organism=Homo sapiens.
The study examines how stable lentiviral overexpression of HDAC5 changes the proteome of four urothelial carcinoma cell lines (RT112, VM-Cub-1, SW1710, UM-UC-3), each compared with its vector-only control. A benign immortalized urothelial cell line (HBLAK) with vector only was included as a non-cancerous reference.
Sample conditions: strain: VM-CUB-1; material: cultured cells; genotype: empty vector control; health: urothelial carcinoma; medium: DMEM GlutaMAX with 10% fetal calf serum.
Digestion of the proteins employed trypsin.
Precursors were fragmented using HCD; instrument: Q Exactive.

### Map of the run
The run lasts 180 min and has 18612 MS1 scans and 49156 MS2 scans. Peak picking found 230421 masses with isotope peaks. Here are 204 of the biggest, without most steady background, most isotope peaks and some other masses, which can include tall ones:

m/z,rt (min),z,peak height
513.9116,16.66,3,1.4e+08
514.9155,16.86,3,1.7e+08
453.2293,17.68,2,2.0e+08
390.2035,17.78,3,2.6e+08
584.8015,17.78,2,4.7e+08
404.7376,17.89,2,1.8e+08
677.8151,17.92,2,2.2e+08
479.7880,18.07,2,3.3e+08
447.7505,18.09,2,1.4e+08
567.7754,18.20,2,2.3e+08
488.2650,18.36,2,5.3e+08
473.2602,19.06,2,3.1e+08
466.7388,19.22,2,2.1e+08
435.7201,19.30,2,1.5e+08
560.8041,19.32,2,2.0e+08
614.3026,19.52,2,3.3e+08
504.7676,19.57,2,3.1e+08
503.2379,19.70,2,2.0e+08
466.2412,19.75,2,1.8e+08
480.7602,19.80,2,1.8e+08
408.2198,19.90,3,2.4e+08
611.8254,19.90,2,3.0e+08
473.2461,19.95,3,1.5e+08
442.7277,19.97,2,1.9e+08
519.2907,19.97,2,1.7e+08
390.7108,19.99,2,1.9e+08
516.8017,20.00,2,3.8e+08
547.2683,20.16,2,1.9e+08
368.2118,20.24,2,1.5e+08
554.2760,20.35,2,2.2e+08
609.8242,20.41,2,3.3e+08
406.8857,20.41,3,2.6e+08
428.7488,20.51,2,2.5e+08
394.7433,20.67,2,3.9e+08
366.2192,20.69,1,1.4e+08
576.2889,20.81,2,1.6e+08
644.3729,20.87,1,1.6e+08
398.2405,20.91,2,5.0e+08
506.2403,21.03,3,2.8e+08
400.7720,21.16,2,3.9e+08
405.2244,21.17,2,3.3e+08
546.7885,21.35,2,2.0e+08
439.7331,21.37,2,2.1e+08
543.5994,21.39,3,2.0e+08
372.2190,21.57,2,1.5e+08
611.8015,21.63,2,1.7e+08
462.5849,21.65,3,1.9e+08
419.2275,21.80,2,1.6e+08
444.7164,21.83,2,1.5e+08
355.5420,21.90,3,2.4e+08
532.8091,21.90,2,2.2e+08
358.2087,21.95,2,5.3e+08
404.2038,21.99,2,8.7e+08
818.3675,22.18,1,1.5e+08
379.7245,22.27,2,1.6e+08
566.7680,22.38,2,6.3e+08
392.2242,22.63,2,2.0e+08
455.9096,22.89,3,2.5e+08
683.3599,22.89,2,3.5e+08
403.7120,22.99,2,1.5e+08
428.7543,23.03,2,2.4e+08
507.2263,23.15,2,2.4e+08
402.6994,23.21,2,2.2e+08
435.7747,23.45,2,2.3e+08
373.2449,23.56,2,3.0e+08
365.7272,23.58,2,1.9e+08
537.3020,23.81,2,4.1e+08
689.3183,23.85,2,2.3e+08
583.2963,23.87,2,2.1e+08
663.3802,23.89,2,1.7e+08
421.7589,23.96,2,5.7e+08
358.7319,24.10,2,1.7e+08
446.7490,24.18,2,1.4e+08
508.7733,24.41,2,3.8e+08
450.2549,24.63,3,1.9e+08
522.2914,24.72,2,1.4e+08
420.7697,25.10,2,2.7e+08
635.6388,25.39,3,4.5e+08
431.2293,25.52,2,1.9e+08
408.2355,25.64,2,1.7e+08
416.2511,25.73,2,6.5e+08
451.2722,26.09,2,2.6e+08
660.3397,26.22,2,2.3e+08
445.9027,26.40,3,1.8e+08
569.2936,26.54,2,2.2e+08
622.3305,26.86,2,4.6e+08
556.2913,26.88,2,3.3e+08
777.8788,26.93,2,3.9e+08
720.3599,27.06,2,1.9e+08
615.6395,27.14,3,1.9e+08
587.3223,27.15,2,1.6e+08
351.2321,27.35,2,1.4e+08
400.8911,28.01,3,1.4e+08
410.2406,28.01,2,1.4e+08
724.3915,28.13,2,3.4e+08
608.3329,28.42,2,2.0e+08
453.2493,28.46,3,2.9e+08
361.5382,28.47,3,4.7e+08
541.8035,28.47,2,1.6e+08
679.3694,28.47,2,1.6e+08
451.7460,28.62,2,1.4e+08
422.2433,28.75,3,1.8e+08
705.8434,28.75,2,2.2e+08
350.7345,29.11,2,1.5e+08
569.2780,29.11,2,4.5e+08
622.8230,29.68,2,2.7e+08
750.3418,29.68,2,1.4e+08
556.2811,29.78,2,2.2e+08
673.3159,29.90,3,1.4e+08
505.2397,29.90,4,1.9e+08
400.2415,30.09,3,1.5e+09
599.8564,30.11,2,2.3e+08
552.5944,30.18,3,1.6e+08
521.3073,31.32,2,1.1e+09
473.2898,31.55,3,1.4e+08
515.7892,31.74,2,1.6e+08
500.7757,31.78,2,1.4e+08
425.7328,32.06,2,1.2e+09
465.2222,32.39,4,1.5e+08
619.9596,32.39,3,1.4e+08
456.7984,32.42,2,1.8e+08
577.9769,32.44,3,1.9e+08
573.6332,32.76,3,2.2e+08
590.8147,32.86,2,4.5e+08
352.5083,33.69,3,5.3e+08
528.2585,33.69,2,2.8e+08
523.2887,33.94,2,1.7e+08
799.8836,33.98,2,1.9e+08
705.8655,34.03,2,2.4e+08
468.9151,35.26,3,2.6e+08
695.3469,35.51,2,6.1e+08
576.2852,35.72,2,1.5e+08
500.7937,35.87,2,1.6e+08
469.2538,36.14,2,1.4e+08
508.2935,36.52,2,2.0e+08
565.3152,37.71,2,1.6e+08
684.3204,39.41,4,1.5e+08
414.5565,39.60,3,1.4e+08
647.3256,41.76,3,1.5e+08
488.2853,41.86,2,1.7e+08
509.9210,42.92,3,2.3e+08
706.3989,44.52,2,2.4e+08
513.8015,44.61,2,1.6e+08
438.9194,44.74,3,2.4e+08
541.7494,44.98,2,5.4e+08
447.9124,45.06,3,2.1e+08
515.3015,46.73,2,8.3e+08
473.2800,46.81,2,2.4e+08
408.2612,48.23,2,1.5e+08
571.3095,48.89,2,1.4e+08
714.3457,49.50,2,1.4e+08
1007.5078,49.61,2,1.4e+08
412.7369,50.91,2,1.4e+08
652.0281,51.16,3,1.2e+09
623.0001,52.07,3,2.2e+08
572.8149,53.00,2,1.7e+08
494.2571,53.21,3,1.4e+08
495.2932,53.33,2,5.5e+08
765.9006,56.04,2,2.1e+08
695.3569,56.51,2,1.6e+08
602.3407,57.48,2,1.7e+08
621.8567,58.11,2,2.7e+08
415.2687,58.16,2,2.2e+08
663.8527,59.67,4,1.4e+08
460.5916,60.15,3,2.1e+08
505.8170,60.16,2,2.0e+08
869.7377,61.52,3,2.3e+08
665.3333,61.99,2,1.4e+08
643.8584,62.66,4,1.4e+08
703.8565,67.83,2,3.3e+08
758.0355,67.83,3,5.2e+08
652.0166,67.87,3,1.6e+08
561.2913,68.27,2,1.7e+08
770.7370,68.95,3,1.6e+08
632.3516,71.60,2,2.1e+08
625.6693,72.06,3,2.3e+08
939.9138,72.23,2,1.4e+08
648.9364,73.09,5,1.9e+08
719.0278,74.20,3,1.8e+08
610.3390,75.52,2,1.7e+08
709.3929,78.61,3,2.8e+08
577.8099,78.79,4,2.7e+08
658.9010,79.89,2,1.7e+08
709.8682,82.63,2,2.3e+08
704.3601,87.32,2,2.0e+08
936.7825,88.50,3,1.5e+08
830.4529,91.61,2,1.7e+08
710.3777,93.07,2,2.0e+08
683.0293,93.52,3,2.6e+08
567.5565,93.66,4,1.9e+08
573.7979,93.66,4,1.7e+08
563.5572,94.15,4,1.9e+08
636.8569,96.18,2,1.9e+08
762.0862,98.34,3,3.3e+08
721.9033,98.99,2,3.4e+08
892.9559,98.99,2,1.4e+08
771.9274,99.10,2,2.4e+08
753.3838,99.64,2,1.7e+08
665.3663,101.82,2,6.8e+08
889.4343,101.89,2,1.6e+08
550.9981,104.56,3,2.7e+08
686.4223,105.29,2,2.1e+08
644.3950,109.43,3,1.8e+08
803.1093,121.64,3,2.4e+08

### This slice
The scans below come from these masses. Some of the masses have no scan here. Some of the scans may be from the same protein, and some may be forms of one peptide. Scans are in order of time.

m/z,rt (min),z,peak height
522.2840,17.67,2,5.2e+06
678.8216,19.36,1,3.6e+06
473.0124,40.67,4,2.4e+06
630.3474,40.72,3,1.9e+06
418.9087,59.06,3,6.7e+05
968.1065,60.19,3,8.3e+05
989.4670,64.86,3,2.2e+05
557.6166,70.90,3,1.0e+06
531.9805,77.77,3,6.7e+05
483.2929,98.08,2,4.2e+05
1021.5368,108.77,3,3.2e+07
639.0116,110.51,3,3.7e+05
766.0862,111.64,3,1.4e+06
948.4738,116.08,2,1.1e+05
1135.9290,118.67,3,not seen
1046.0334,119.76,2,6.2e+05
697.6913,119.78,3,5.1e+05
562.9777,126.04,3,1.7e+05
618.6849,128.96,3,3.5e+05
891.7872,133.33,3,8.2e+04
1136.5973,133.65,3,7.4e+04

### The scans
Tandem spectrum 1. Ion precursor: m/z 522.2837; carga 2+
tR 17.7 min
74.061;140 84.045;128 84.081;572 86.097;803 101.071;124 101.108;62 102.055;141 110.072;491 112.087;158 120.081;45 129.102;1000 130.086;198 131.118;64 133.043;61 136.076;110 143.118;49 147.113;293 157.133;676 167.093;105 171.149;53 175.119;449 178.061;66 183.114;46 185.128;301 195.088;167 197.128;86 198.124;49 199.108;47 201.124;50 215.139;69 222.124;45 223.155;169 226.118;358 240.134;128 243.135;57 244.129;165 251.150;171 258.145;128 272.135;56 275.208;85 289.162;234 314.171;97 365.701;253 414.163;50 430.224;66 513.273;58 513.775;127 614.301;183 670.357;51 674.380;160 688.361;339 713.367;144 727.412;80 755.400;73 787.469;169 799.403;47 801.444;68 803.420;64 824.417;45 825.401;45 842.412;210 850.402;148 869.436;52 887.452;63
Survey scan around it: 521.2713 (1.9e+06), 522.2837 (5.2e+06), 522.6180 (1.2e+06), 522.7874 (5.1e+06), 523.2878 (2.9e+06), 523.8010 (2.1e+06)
Interpreted peaks: y1 (175.119), y2 (289.162), y6++ (365.701), y7++ (430.224), b2 (185.128), b3 (314.171), b7 (755.400), b8 (869.436), y2-NH3 (272.135), y5-NH3 (614.301), y6-NH3 (713.367), y7-NH3 (842.412), a2 (157.133), a7 (727.412), p-H2O++ (513.273), p-NH3++ (513.775), Imm-E-H2O (84.045), Imm-L/I (86.097), Imm-E (102.055), Imm-R-NH3 (112.087)
Ranked matches:
- AIEVGRENR	strong

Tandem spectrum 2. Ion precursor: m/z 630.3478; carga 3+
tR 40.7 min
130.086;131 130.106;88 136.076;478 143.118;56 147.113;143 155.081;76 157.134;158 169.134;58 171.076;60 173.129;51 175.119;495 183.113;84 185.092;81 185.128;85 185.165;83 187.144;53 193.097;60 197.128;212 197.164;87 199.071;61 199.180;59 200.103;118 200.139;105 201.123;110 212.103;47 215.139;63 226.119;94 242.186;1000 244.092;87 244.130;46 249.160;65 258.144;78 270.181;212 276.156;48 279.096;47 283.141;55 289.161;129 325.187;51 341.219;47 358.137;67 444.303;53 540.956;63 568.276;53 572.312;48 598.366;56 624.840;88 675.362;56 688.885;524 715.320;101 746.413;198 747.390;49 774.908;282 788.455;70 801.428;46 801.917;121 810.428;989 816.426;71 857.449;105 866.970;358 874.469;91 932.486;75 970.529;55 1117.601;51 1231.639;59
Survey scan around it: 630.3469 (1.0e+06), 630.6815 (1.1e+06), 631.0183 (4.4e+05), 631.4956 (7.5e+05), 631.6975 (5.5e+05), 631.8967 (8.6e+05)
Interpreted peaks: y1 (175.119), y3 (444.303), y7 (874.469), y10++ (624.840), y11++ (688.885), y13++ (774.908), y14++ (810.428), y15++ (866.970), b2 (270.181), b3 (341.219), y7-NH3 (857.449), y8-NH3 (970.529), y9-NH3 (1117.601), y10-NH3 (1231.639), y14-H2O++ (801.428), y14-NH3++ (801.917), a2 (242.186), internal LA-CO (157.134), internal LA (185.128), internal IT-CO (187.144), internal IT-H2O (197.128), internal IT (215.139), internal AGD (244.092), internal DK (244.130)
Ranked matches:
- (+57.02)-VLAGDKNFITAEELRR	strong

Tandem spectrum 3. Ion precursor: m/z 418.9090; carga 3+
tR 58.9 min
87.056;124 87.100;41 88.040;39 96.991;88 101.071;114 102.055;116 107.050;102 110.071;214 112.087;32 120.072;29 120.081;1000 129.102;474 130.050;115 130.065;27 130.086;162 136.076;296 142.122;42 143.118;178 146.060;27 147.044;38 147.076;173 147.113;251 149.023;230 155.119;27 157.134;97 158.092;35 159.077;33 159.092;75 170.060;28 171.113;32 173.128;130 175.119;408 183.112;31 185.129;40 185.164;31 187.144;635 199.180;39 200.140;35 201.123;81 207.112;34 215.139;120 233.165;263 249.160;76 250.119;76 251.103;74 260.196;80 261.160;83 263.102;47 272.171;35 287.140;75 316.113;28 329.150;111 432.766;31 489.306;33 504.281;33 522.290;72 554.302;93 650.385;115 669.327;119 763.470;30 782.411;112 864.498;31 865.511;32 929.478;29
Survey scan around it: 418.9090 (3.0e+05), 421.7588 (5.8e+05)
Interpreted peaks: y1 (147.113), y2 (260.196), y4 (522.290), y5 (650.385), y6 (763.470), y7++ (432.766), y8++ (489.306), y1-H2O (129.102), y1-NH3 (130.086), y4-H2O (504.281), a1 (87.056), a2 (250.119), Imm-D (88.040), Imm-F (120.081), Imm-Y (136.076)
Ranked matches:
- NYITIKDFLK	very strong

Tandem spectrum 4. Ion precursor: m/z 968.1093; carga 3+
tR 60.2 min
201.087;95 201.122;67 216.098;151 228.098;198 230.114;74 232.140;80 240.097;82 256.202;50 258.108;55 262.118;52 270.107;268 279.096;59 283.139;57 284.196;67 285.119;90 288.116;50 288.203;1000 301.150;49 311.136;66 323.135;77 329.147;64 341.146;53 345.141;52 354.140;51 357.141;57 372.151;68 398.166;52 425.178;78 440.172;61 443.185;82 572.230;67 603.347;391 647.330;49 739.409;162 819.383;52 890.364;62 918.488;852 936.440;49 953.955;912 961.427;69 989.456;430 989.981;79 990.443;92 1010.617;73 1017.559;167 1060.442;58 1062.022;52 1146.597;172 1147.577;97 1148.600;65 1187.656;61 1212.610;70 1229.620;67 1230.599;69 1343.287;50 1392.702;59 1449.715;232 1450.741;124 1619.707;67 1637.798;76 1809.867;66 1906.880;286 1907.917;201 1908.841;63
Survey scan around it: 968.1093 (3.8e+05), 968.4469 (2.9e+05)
Interpreted peaks: nothing assigned
Ranked matches: unknown

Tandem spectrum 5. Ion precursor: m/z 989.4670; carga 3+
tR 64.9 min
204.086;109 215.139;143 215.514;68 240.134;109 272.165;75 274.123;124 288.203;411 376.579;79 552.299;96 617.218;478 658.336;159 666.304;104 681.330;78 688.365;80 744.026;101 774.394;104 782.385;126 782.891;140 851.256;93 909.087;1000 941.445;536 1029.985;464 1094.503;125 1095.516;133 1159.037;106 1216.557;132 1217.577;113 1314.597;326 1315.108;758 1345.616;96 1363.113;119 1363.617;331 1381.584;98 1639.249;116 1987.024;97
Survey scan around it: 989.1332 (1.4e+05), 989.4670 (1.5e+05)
Interpreted peaks: y7 (774.394), y12++ (658.336), y19++ (1029.985), y20++ (1094.503), y21++ (1159.037), y22++ (1216.557), y24++ (1314.597), y25++ (1363.113), y25+++ (909.087), b3 (240.134), y24++ 13C (1315.108), y25++ 13C (1363.617)
Ranked matches:
- AAPPPVDEEPESSEVDAAGRWPGVC(+57.02)VSR selected as M+2	strong

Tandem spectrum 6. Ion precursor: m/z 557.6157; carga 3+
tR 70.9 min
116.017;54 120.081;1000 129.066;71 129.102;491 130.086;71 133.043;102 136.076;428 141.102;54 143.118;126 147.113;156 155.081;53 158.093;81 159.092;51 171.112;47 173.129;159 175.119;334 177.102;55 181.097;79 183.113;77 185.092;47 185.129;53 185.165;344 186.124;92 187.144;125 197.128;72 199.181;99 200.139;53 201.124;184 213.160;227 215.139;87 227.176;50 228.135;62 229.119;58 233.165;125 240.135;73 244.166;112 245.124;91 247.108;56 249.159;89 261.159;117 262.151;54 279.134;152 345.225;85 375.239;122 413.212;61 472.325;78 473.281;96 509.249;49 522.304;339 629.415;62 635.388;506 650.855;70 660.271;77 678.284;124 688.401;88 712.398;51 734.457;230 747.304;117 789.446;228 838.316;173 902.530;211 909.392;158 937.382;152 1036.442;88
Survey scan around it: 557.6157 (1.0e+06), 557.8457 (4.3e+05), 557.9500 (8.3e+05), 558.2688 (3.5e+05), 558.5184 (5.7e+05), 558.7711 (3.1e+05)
Interpreted peaks: y1 (175.119), y2 (262.151), y3 (375.239), y4 (522.304), y5 (635.388), y6 (734.457), b5 (678.284), b6 (838.316), b7 (937.382), y1-NH3 (158.093), y2-NH3 (245.124), b5-H2O (660.271), a7 (909.392), internal LS-CO (173.129), internal LS-H2O (183.113), internal VL-CO (185.165), internal LS (201.124), internal VL (213.160), internal LF-CO (233.165), internal LF (261.159), Imm-F (120.081), Imm-C(cam) (133.043), Imm-Y (136.076)
Ranked matches:
- ENRYDC(+57.02)VVLFLSR	very strong

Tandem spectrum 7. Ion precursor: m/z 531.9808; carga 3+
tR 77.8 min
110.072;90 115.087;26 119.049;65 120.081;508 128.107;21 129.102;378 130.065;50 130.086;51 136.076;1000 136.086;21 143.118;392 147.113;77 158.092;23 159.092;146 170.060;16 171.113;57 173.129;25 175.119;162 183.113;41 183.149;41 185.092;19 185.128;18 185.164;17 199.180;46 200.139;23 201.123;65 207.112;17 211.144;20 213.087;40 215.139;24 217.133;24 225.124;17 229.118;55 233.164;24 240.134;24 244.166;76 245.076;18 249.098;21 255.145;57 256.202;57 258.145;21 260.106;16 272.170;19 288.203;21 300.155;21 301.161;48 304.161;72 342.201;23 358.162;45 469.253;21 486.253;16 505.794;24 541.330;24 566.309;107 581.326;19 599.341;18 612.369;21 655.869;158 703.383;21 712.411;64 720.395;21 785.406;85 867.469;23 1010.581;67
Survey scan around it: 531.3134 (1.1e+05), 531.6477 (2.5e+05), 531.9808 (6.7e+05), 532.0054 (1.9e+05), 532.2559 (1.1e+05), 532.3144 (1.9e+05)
Interpreted peaks: y1 (175.119), y2 (272.170), y6 (703.383), y9 (1010.581), y9++ (505.794), y12++ (655.869), y13++ (712.411), b1 (171.113), y1-NH3 (158.092), y2-NH3 (255.145), a1 (143.118), a2 (256.202), internal LSG-H2O (240.134), internal LSG (258.145), internal SGR (301.161), Imm-F (120.081)
Ranked matches:
- (+57.02)-ILSGRPPLGFLNPR	weak

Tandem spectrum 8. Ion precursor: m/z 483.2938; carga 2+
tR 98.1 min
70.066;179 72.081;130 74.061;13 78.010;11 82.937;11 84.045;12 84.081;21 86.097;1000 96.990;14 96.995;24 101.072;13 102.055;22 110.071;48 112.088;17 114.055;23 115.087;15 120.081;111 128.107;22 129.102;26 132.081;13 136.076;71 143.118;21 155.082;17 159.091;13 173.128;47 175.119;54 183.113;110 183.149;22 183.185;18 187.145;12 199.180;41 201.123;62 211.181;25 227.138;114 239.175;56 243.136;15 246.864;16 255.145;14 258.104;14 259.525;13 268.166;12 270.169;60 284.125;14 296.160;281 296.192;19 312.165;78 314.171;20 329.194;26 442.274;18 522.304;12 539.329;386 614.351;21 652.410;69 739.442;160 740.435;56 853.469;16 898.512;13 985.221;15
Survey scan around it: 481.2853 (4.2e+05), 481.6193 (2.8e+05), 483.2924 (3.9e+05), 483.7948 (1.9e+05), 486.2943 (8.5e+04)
Interpreted peaks: y1 (175.119), y3 (329.194), y4 (442.274), y5 (539.329), y5++ (270.169), y6 (652.410), y7 (739.442), b1 (114.055), b2 (227.138), b3 (314.171), y2-NH3 (255.145), y3-NH3 (312.165), y5-NH3 (522.304), b3-H2O (296.160), internal GP (155.082), internal LS-CO (173.128), internal LS-H2O (183.113), internal LS (201.123), internal PLG (268.166), Imm-P (70.066), Imm-L/I (86.097), Imm-R-NH3 (112.088)
Ranked matches:
- (+42.01)-ALSLPLGPR	very strong

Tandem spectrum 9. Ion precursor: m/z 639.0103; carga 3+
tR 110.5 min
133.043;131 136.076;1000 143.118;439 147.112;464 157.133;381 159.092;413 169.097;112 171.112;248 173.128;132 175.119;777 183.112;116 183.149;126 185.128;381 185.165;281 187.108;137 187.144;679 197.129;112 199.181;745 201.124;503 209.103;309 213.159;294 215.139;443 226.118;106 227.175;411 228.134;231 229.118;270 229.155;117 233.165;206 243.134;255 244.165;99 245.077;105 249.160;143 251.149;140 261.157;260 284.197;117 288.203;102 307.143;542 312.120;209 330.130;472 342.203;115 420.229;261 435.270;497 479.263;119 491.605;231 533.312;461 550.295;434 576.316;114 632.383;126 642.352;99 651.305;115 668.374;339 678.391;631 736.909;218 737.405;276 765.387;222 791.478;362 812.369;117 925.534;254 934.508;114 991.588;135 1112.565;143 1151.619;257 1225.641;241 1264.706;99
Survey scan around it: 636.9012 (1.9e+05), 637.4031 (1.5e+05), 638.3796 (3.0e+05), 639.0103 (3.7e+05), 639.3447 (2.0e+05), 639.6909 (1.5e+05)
Interpreted peaks: y1 (175.119), y2 (288.203), y3 (435.270), y4 (550.295), y5 (678.391), y6 (791.478), y8 (991.588), y9 (1151.619), y9++ (576.316), y10 (1264.706), y11++ (668.374), y12++ (736.909), b3 (330.130), b6 (651.305), b3-H2O (312.120), a2 (187.108), Imm-C(cam) (133.043), y12++ 13C (737.405)
Ranked matches:
- VDDIHAIC(+57.02)SLLKDFLR	very strong

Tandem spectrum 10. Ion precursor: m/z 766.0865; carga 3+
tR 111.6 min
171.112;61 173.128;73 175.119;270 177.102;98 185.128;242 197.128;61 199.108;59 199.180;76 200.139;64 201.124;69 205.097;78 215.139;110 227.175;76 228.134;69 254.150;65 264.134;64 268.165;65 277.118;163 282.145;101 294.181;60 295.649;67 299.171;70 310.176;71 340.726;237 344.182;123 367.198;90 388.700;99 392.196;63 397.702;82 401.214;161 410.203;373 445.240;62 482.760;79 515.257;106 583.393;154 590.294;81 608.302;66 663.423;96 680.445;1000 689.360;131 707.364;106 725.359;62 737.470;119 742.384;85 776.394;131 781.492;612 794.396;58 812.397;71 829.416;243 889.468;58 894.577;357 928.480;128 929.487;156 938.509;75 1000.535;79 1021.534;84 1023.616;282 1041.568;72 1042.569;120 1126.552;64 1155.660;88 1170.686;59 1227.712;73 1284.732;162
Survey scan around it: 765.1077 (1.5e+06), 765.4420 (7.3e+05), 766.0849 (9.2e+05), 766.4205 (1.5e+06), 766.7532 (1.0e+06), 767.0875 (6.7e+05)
Interpreted peaks: y1 (175.119), y6 (776.394), y6++ (388.700), y7 (889.468), y7++ (445.240), b2 (201.124), b10-H2O (1023.616), a2 (173.128)
Ranked matches:
- LSDRLKSLGAEHVITEEELR selected as M+1	very weak

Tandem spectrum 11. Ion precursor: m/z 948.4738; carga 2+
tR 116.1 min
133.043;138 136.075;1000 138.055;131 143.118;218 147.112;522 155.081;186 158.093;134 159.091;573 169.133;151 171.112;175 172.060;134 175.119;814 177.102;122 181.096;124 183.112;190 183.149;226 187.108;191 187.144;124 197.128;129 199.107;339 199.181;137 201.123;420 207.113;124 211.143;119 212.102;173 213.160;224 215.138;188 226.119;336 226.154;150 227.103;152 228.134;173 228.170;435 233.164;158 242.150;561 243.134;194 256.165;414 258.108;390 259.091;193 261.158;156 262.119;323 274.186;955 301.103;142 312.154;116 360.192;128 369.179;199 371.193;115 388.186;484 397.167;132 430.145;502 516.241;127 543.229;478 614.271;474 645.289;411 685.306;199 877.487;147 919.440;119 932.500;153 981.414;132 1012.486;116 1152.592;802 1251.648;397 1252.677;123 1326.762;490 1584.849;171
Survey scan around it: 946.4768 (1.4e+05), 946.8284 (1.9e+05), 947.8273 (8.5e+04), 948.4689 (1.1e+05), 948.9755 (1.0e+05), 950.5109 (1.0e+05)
Interpreted peaks: y1 (175.119), y2 (274.186), y8 (932.500), y10 (1152.592), y11 (1251.648), b3 (388.186), b4 (516.241), b5 (645.289), y1-NH3 (158.093), a3 (360.192), internal LQE (371.193), Imm-Y (136.075)
Ranked matches:
- (-17.03)-QYLQEVGYTDTILDVR	strong

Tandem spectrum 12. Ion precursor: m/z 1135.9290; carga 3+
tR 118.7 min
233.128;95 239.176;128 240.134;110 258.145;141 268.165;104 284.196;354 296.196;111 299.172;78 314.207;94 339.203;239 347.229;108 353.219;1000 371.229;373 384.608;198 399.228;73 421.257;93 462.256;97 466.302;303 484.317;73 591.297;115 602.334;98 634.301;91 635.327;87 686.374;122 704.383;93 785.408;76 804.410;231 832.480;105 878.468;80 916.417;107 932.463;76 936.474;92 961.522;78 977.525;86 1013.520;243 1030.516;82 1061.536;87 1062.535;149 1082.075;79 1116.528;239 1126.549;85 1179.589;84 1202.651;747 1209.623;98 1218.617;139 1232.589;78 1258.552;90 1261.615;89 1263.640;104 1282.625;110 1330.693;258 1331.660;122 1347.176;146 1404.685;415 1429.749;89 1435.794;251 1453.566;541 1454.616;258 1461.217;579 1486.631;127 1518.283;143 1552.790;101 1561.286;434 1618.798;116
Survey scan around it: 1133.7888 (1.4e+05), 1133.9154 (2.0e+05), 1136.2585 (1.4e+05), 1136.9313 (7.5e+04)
Interpreted peaks: y3 (347.229), y4 (462.256), y5 (591.297), y6 (704.383), y7 (832.480), y8 (961.522), y12 (1435.794), y23++ (1347.176), y24++ (1404.685), y25++ (1461.217), y27++ (1561.286), b3 (284.196), b4 (371.229), b5 (484.317), y6-H2O (686.374), y10-H2O++ (602.334), y21-NH3++ (1209.623), y27-NH3++ (1552.790), b4-H2O (353.219), b5-H2O (466.302), internal EK-H2O (240.134), internal EK (258.145), internal IIS-H2O (296.196), internal IIS (314.207)
Ranked matches:
- GIISILDEEC(+57.02)LRPGEATDLTFLEKLEDTVK selected as M+1	strong

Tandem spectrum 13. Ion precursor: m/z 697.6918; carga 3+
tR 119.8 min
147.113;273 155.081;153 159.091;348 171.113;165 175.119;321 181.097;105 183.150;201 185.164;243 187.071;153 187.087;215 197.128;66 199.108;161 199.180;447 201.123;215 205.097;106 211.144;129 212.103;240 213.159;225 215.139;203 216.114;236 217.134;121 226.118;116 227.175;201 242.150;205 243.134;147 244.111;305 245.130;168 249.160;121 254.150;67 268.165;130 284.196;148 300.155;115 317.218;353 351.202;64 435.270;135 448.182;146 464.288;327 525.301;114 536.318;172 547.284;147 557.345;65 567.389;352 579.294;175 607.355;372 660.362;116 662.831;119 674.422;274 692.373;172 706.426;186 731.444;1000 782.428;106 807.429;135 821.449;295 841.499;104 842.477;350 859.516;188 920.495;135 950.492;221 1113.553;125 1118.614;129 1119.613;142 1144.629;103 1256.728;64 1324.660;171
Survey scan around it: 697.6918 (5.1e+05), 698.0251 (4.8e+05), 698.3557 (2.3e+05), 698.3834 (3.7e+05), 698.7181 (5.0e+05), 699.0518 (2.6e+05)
Interpreted peaks: y1 (147.113), y3 (317.218), y4 (464.288), y6 (674.422), y7 (731.444), y11 (1144.629), b2 (244.111), y8-NH3 (842.477), a2 (216.114), internal GPL (268.165), internal GEL (300.155), Imm-W (159.091)
Ranked matches:
- GWGELEFGAGDLQGPLFGLK	strong
Looks chimeric with: LIGLSATLPNYEDVATFLR (3+), giving y1 (175.119), b2 (227.175), b3 (284.196), y3 (435.270), y4 (536.318), y5 (607.355), y6 (706.426), y7 (821.449), y8 (950.492), y9 (1113.553)

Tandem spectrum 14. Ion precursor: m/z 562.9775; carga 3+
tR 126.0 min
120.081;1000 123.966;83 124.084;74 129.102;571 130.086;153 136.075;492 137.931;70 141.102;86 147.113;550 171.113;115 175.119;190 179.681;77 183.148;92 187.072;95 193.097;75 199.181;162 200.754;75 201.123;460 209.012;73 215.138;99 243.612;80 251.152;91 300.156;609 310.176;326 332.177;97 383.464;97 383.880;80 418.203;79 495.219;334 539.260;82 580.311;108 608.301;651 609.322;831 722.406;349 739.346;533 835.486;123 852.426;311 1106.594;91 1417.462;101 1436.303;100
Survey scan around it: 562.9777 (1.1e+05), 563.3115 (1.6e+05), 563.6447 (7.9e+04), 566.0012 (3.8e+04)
Interpreted peaks: y1 (147.113), y2 (310.176), y5 (609.322), y6 (722.406), y7 (835.486), b4 (495.219), b5 (608.301), b6 (739.346), b7 (852.426), y1-H2O (129.102), y1-NH3 (130.086), a2 (201.123), a5 (580.311), internal IG (171.113), internal GE (187.072), internal HL (251.152), internal IGE (300.156), Imm-Y (136.075)
Ranked matches:
- DLEHLMLLIGELYK	very strong

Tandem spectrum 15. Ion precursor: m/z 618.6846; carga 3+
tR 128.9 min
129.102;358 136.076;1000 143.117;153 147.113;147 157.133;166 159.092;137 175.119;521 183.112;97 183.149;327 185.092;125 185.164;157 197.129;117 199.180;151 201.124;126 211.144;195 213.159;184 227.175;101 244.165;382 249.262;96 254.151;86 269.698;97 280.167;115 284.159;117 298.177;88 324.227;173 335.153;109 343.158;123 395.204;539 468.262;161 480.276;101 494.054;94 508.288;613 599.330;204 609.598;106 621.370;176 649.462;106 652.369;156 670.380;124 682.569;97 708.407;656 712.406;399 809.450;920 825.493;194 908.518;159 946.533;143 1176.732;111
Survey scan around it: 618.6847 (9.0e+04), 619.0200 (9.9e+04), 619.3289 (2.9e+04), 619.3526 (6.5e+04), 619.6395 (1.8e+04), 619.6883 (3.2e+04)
Interpreted peaks: y1 (175.119), y3 (395.204), y4 (508.288), y5 (621.370), y6 (708.407), y7 (809.450), y8 (908.518), b2 (185.092), b3 (284.159), b6 (599.330), b7 (670.380), b9 (946.533), b5-H2O (480.276), b7-H2O (652.369), internal VT-H2O (183.112), internal IV-CO (185.164), internal PV (197.129), internal LL-CO (199.180), internal VT (201.124), internal IV (213.159), internal LL (227.175), internal PVT-H2O (280.167), internal PVT (298.177), Imm-Y (136.076)
Ranked matches:
- SPVTLTAYIVTSLLGYR	very strong

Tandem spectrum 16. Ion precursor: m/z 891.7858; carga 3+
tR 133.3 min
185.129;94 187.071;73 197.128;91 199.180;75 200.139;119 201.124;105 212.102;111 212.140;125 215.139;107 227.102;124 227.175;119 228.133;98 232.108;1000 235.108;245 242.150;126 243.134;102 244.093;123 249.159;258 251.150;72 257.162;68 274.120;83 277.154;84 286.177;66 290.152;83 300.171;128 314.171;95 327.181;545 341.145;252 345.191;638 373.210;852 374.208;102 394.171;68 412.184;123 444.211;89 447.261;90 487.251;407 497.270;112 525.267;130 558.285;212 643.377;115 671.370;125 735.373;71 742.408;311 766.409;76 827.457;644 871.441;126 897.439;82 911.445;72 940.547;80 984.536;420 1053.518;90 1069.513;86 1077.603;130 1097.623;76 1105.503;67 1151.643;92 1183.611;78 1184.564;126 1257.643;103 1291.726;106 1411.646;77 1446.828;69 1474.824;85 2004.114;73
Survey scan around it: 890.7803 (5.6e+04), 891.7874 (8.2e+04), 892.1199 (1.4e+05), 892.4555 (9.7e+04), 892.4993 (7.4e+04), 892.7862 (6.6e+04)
Interpreted peaks: y3 (373.210), y4 (487.251), y5 (558.285), y6 (671.370), y7 (742.408), y8 (871.441), y9 (984.536), y10 (1097.623), y11 (1257.643), b2 (277.154), b9 (1069.513), y6-H2O++ (327.181), a2 (249.159), internal IEA (314.171), internal NPE (341.145), internal ANPE (412.184), internal VLAY (447.261)
Ranked matches:
- YLTSLNYDVLAYC(+57.02)IIEALANPEK	very strong

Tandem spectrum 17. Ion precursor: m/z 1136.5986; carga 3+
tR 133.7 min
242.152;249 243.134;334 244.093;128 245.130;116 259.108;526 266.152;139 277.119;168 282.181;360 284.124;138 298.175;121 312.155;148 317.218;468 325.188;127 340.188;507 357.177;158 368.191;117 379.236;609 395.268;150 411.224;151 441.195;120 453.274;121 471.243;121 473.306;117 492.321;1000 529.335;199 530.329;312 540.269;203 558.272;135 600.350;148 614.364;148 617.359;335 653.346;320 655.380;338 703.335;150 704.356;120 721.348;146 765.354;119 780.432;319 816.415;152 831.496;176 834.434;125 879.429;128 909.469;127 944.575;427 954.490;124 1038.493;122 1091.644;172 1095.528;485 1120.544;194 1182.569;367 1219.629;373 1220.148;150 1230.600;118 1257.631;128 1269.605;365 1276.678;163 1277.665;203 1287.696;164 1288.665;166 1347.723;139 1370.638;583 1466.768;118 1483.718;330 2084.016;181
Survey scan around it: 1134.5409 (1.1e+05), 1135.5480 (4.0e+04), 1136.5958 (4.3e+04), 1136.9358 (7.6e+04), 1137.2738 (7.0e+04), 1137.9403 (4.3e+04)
Interpreted peaks: y3 (317.218), y5 (473.306), y6 (530.329), y7 (617.359), y8 (780.432), y9 (909.469), y10 (1038.493), y11 (1095.528), y12 (1182.569), y13 (1269.605), y14 (1370.638), y15 (1483.718), y25++ (1287.696), b4 (471.243), b5 (558.272), b7 (834.434), b5-H2O (540.269), b6-H2O (653.346), b7-H2O (816.415), internal PAI (282.181), internal PLE (340.188), internal PPAI (379.236), internal PPAIL (492.321)
Ranked matches:
- VIEESIYPPAILPLEIFITSSGEEYSGGVIGK	strong

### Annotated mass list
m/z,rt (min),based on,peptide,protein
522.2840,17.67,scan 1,AIEVGRENR,STIP1
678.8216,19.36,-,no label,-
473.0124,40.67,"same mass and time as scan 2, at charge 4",(+57.02)-VLAGDKNFITAEELRR,ACTN4
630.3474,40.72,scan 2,(+57.02)-VLAGDKNFITAEELRR,ACTN4
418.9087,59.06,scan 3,NYITIKDFLK,CARS2
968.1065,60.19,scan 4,no label,-
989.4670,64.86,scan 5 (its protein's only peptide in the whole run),AAPPPVDEEPESSEVDAAGRWPGVC(+57.02)VSR selected as M+2,SPECC1 (rests on one peptide)
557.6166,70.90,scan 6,ENRYDC(+57.02)VVLFLSR,EHMT1
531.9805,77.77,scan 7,(+57.02)-ILSGRPPLGFLNPR (only a guess),"TPP1, if the peptide is right"
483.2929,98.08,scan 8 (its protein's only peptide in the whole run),(+42.01)-ALSLPLGPR,SYNE4 (rests on one peptide)
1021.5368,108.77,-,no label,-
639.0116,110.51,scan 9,VDDIHAIC(+57.02)SLLKDFLR,RACGAP1
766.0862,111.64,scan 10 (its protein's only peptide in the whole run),LSDRLKSLGAEHVITEEELR selected as M+1 (only a guess),"MECR, if the peptide is right (rests on one peptide)"
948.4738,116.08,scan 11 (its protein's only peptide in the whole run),(-17.03)-QYLQEVGYTDTILDVR,STRN3 (rests on one peptide)
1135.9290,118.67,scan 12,GIISILDEEC(+57.02)LRPGEATDLTFLEKLEDTVK selected as M+1,MYO1C
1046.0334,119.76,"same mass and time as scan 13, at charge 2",GWGELEFGAGDLQGPLFGLK,DNAJC11
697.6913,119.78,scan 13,GWGELEFGAGDLQGPLFGLK,DNAJC11
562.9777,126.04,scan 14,DLEHLMLLIGELYK,NUP205
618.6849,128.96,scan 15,SPVTLTAYIVTSLLGYR,CD109
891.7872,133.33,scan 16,YLTSLNYDVLAYC(+57.02)IIEALANPEK,THOC2
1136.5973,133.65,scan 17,VIEESIYPPAILPLEIFITSSGEEYSGGVIGK,FAT1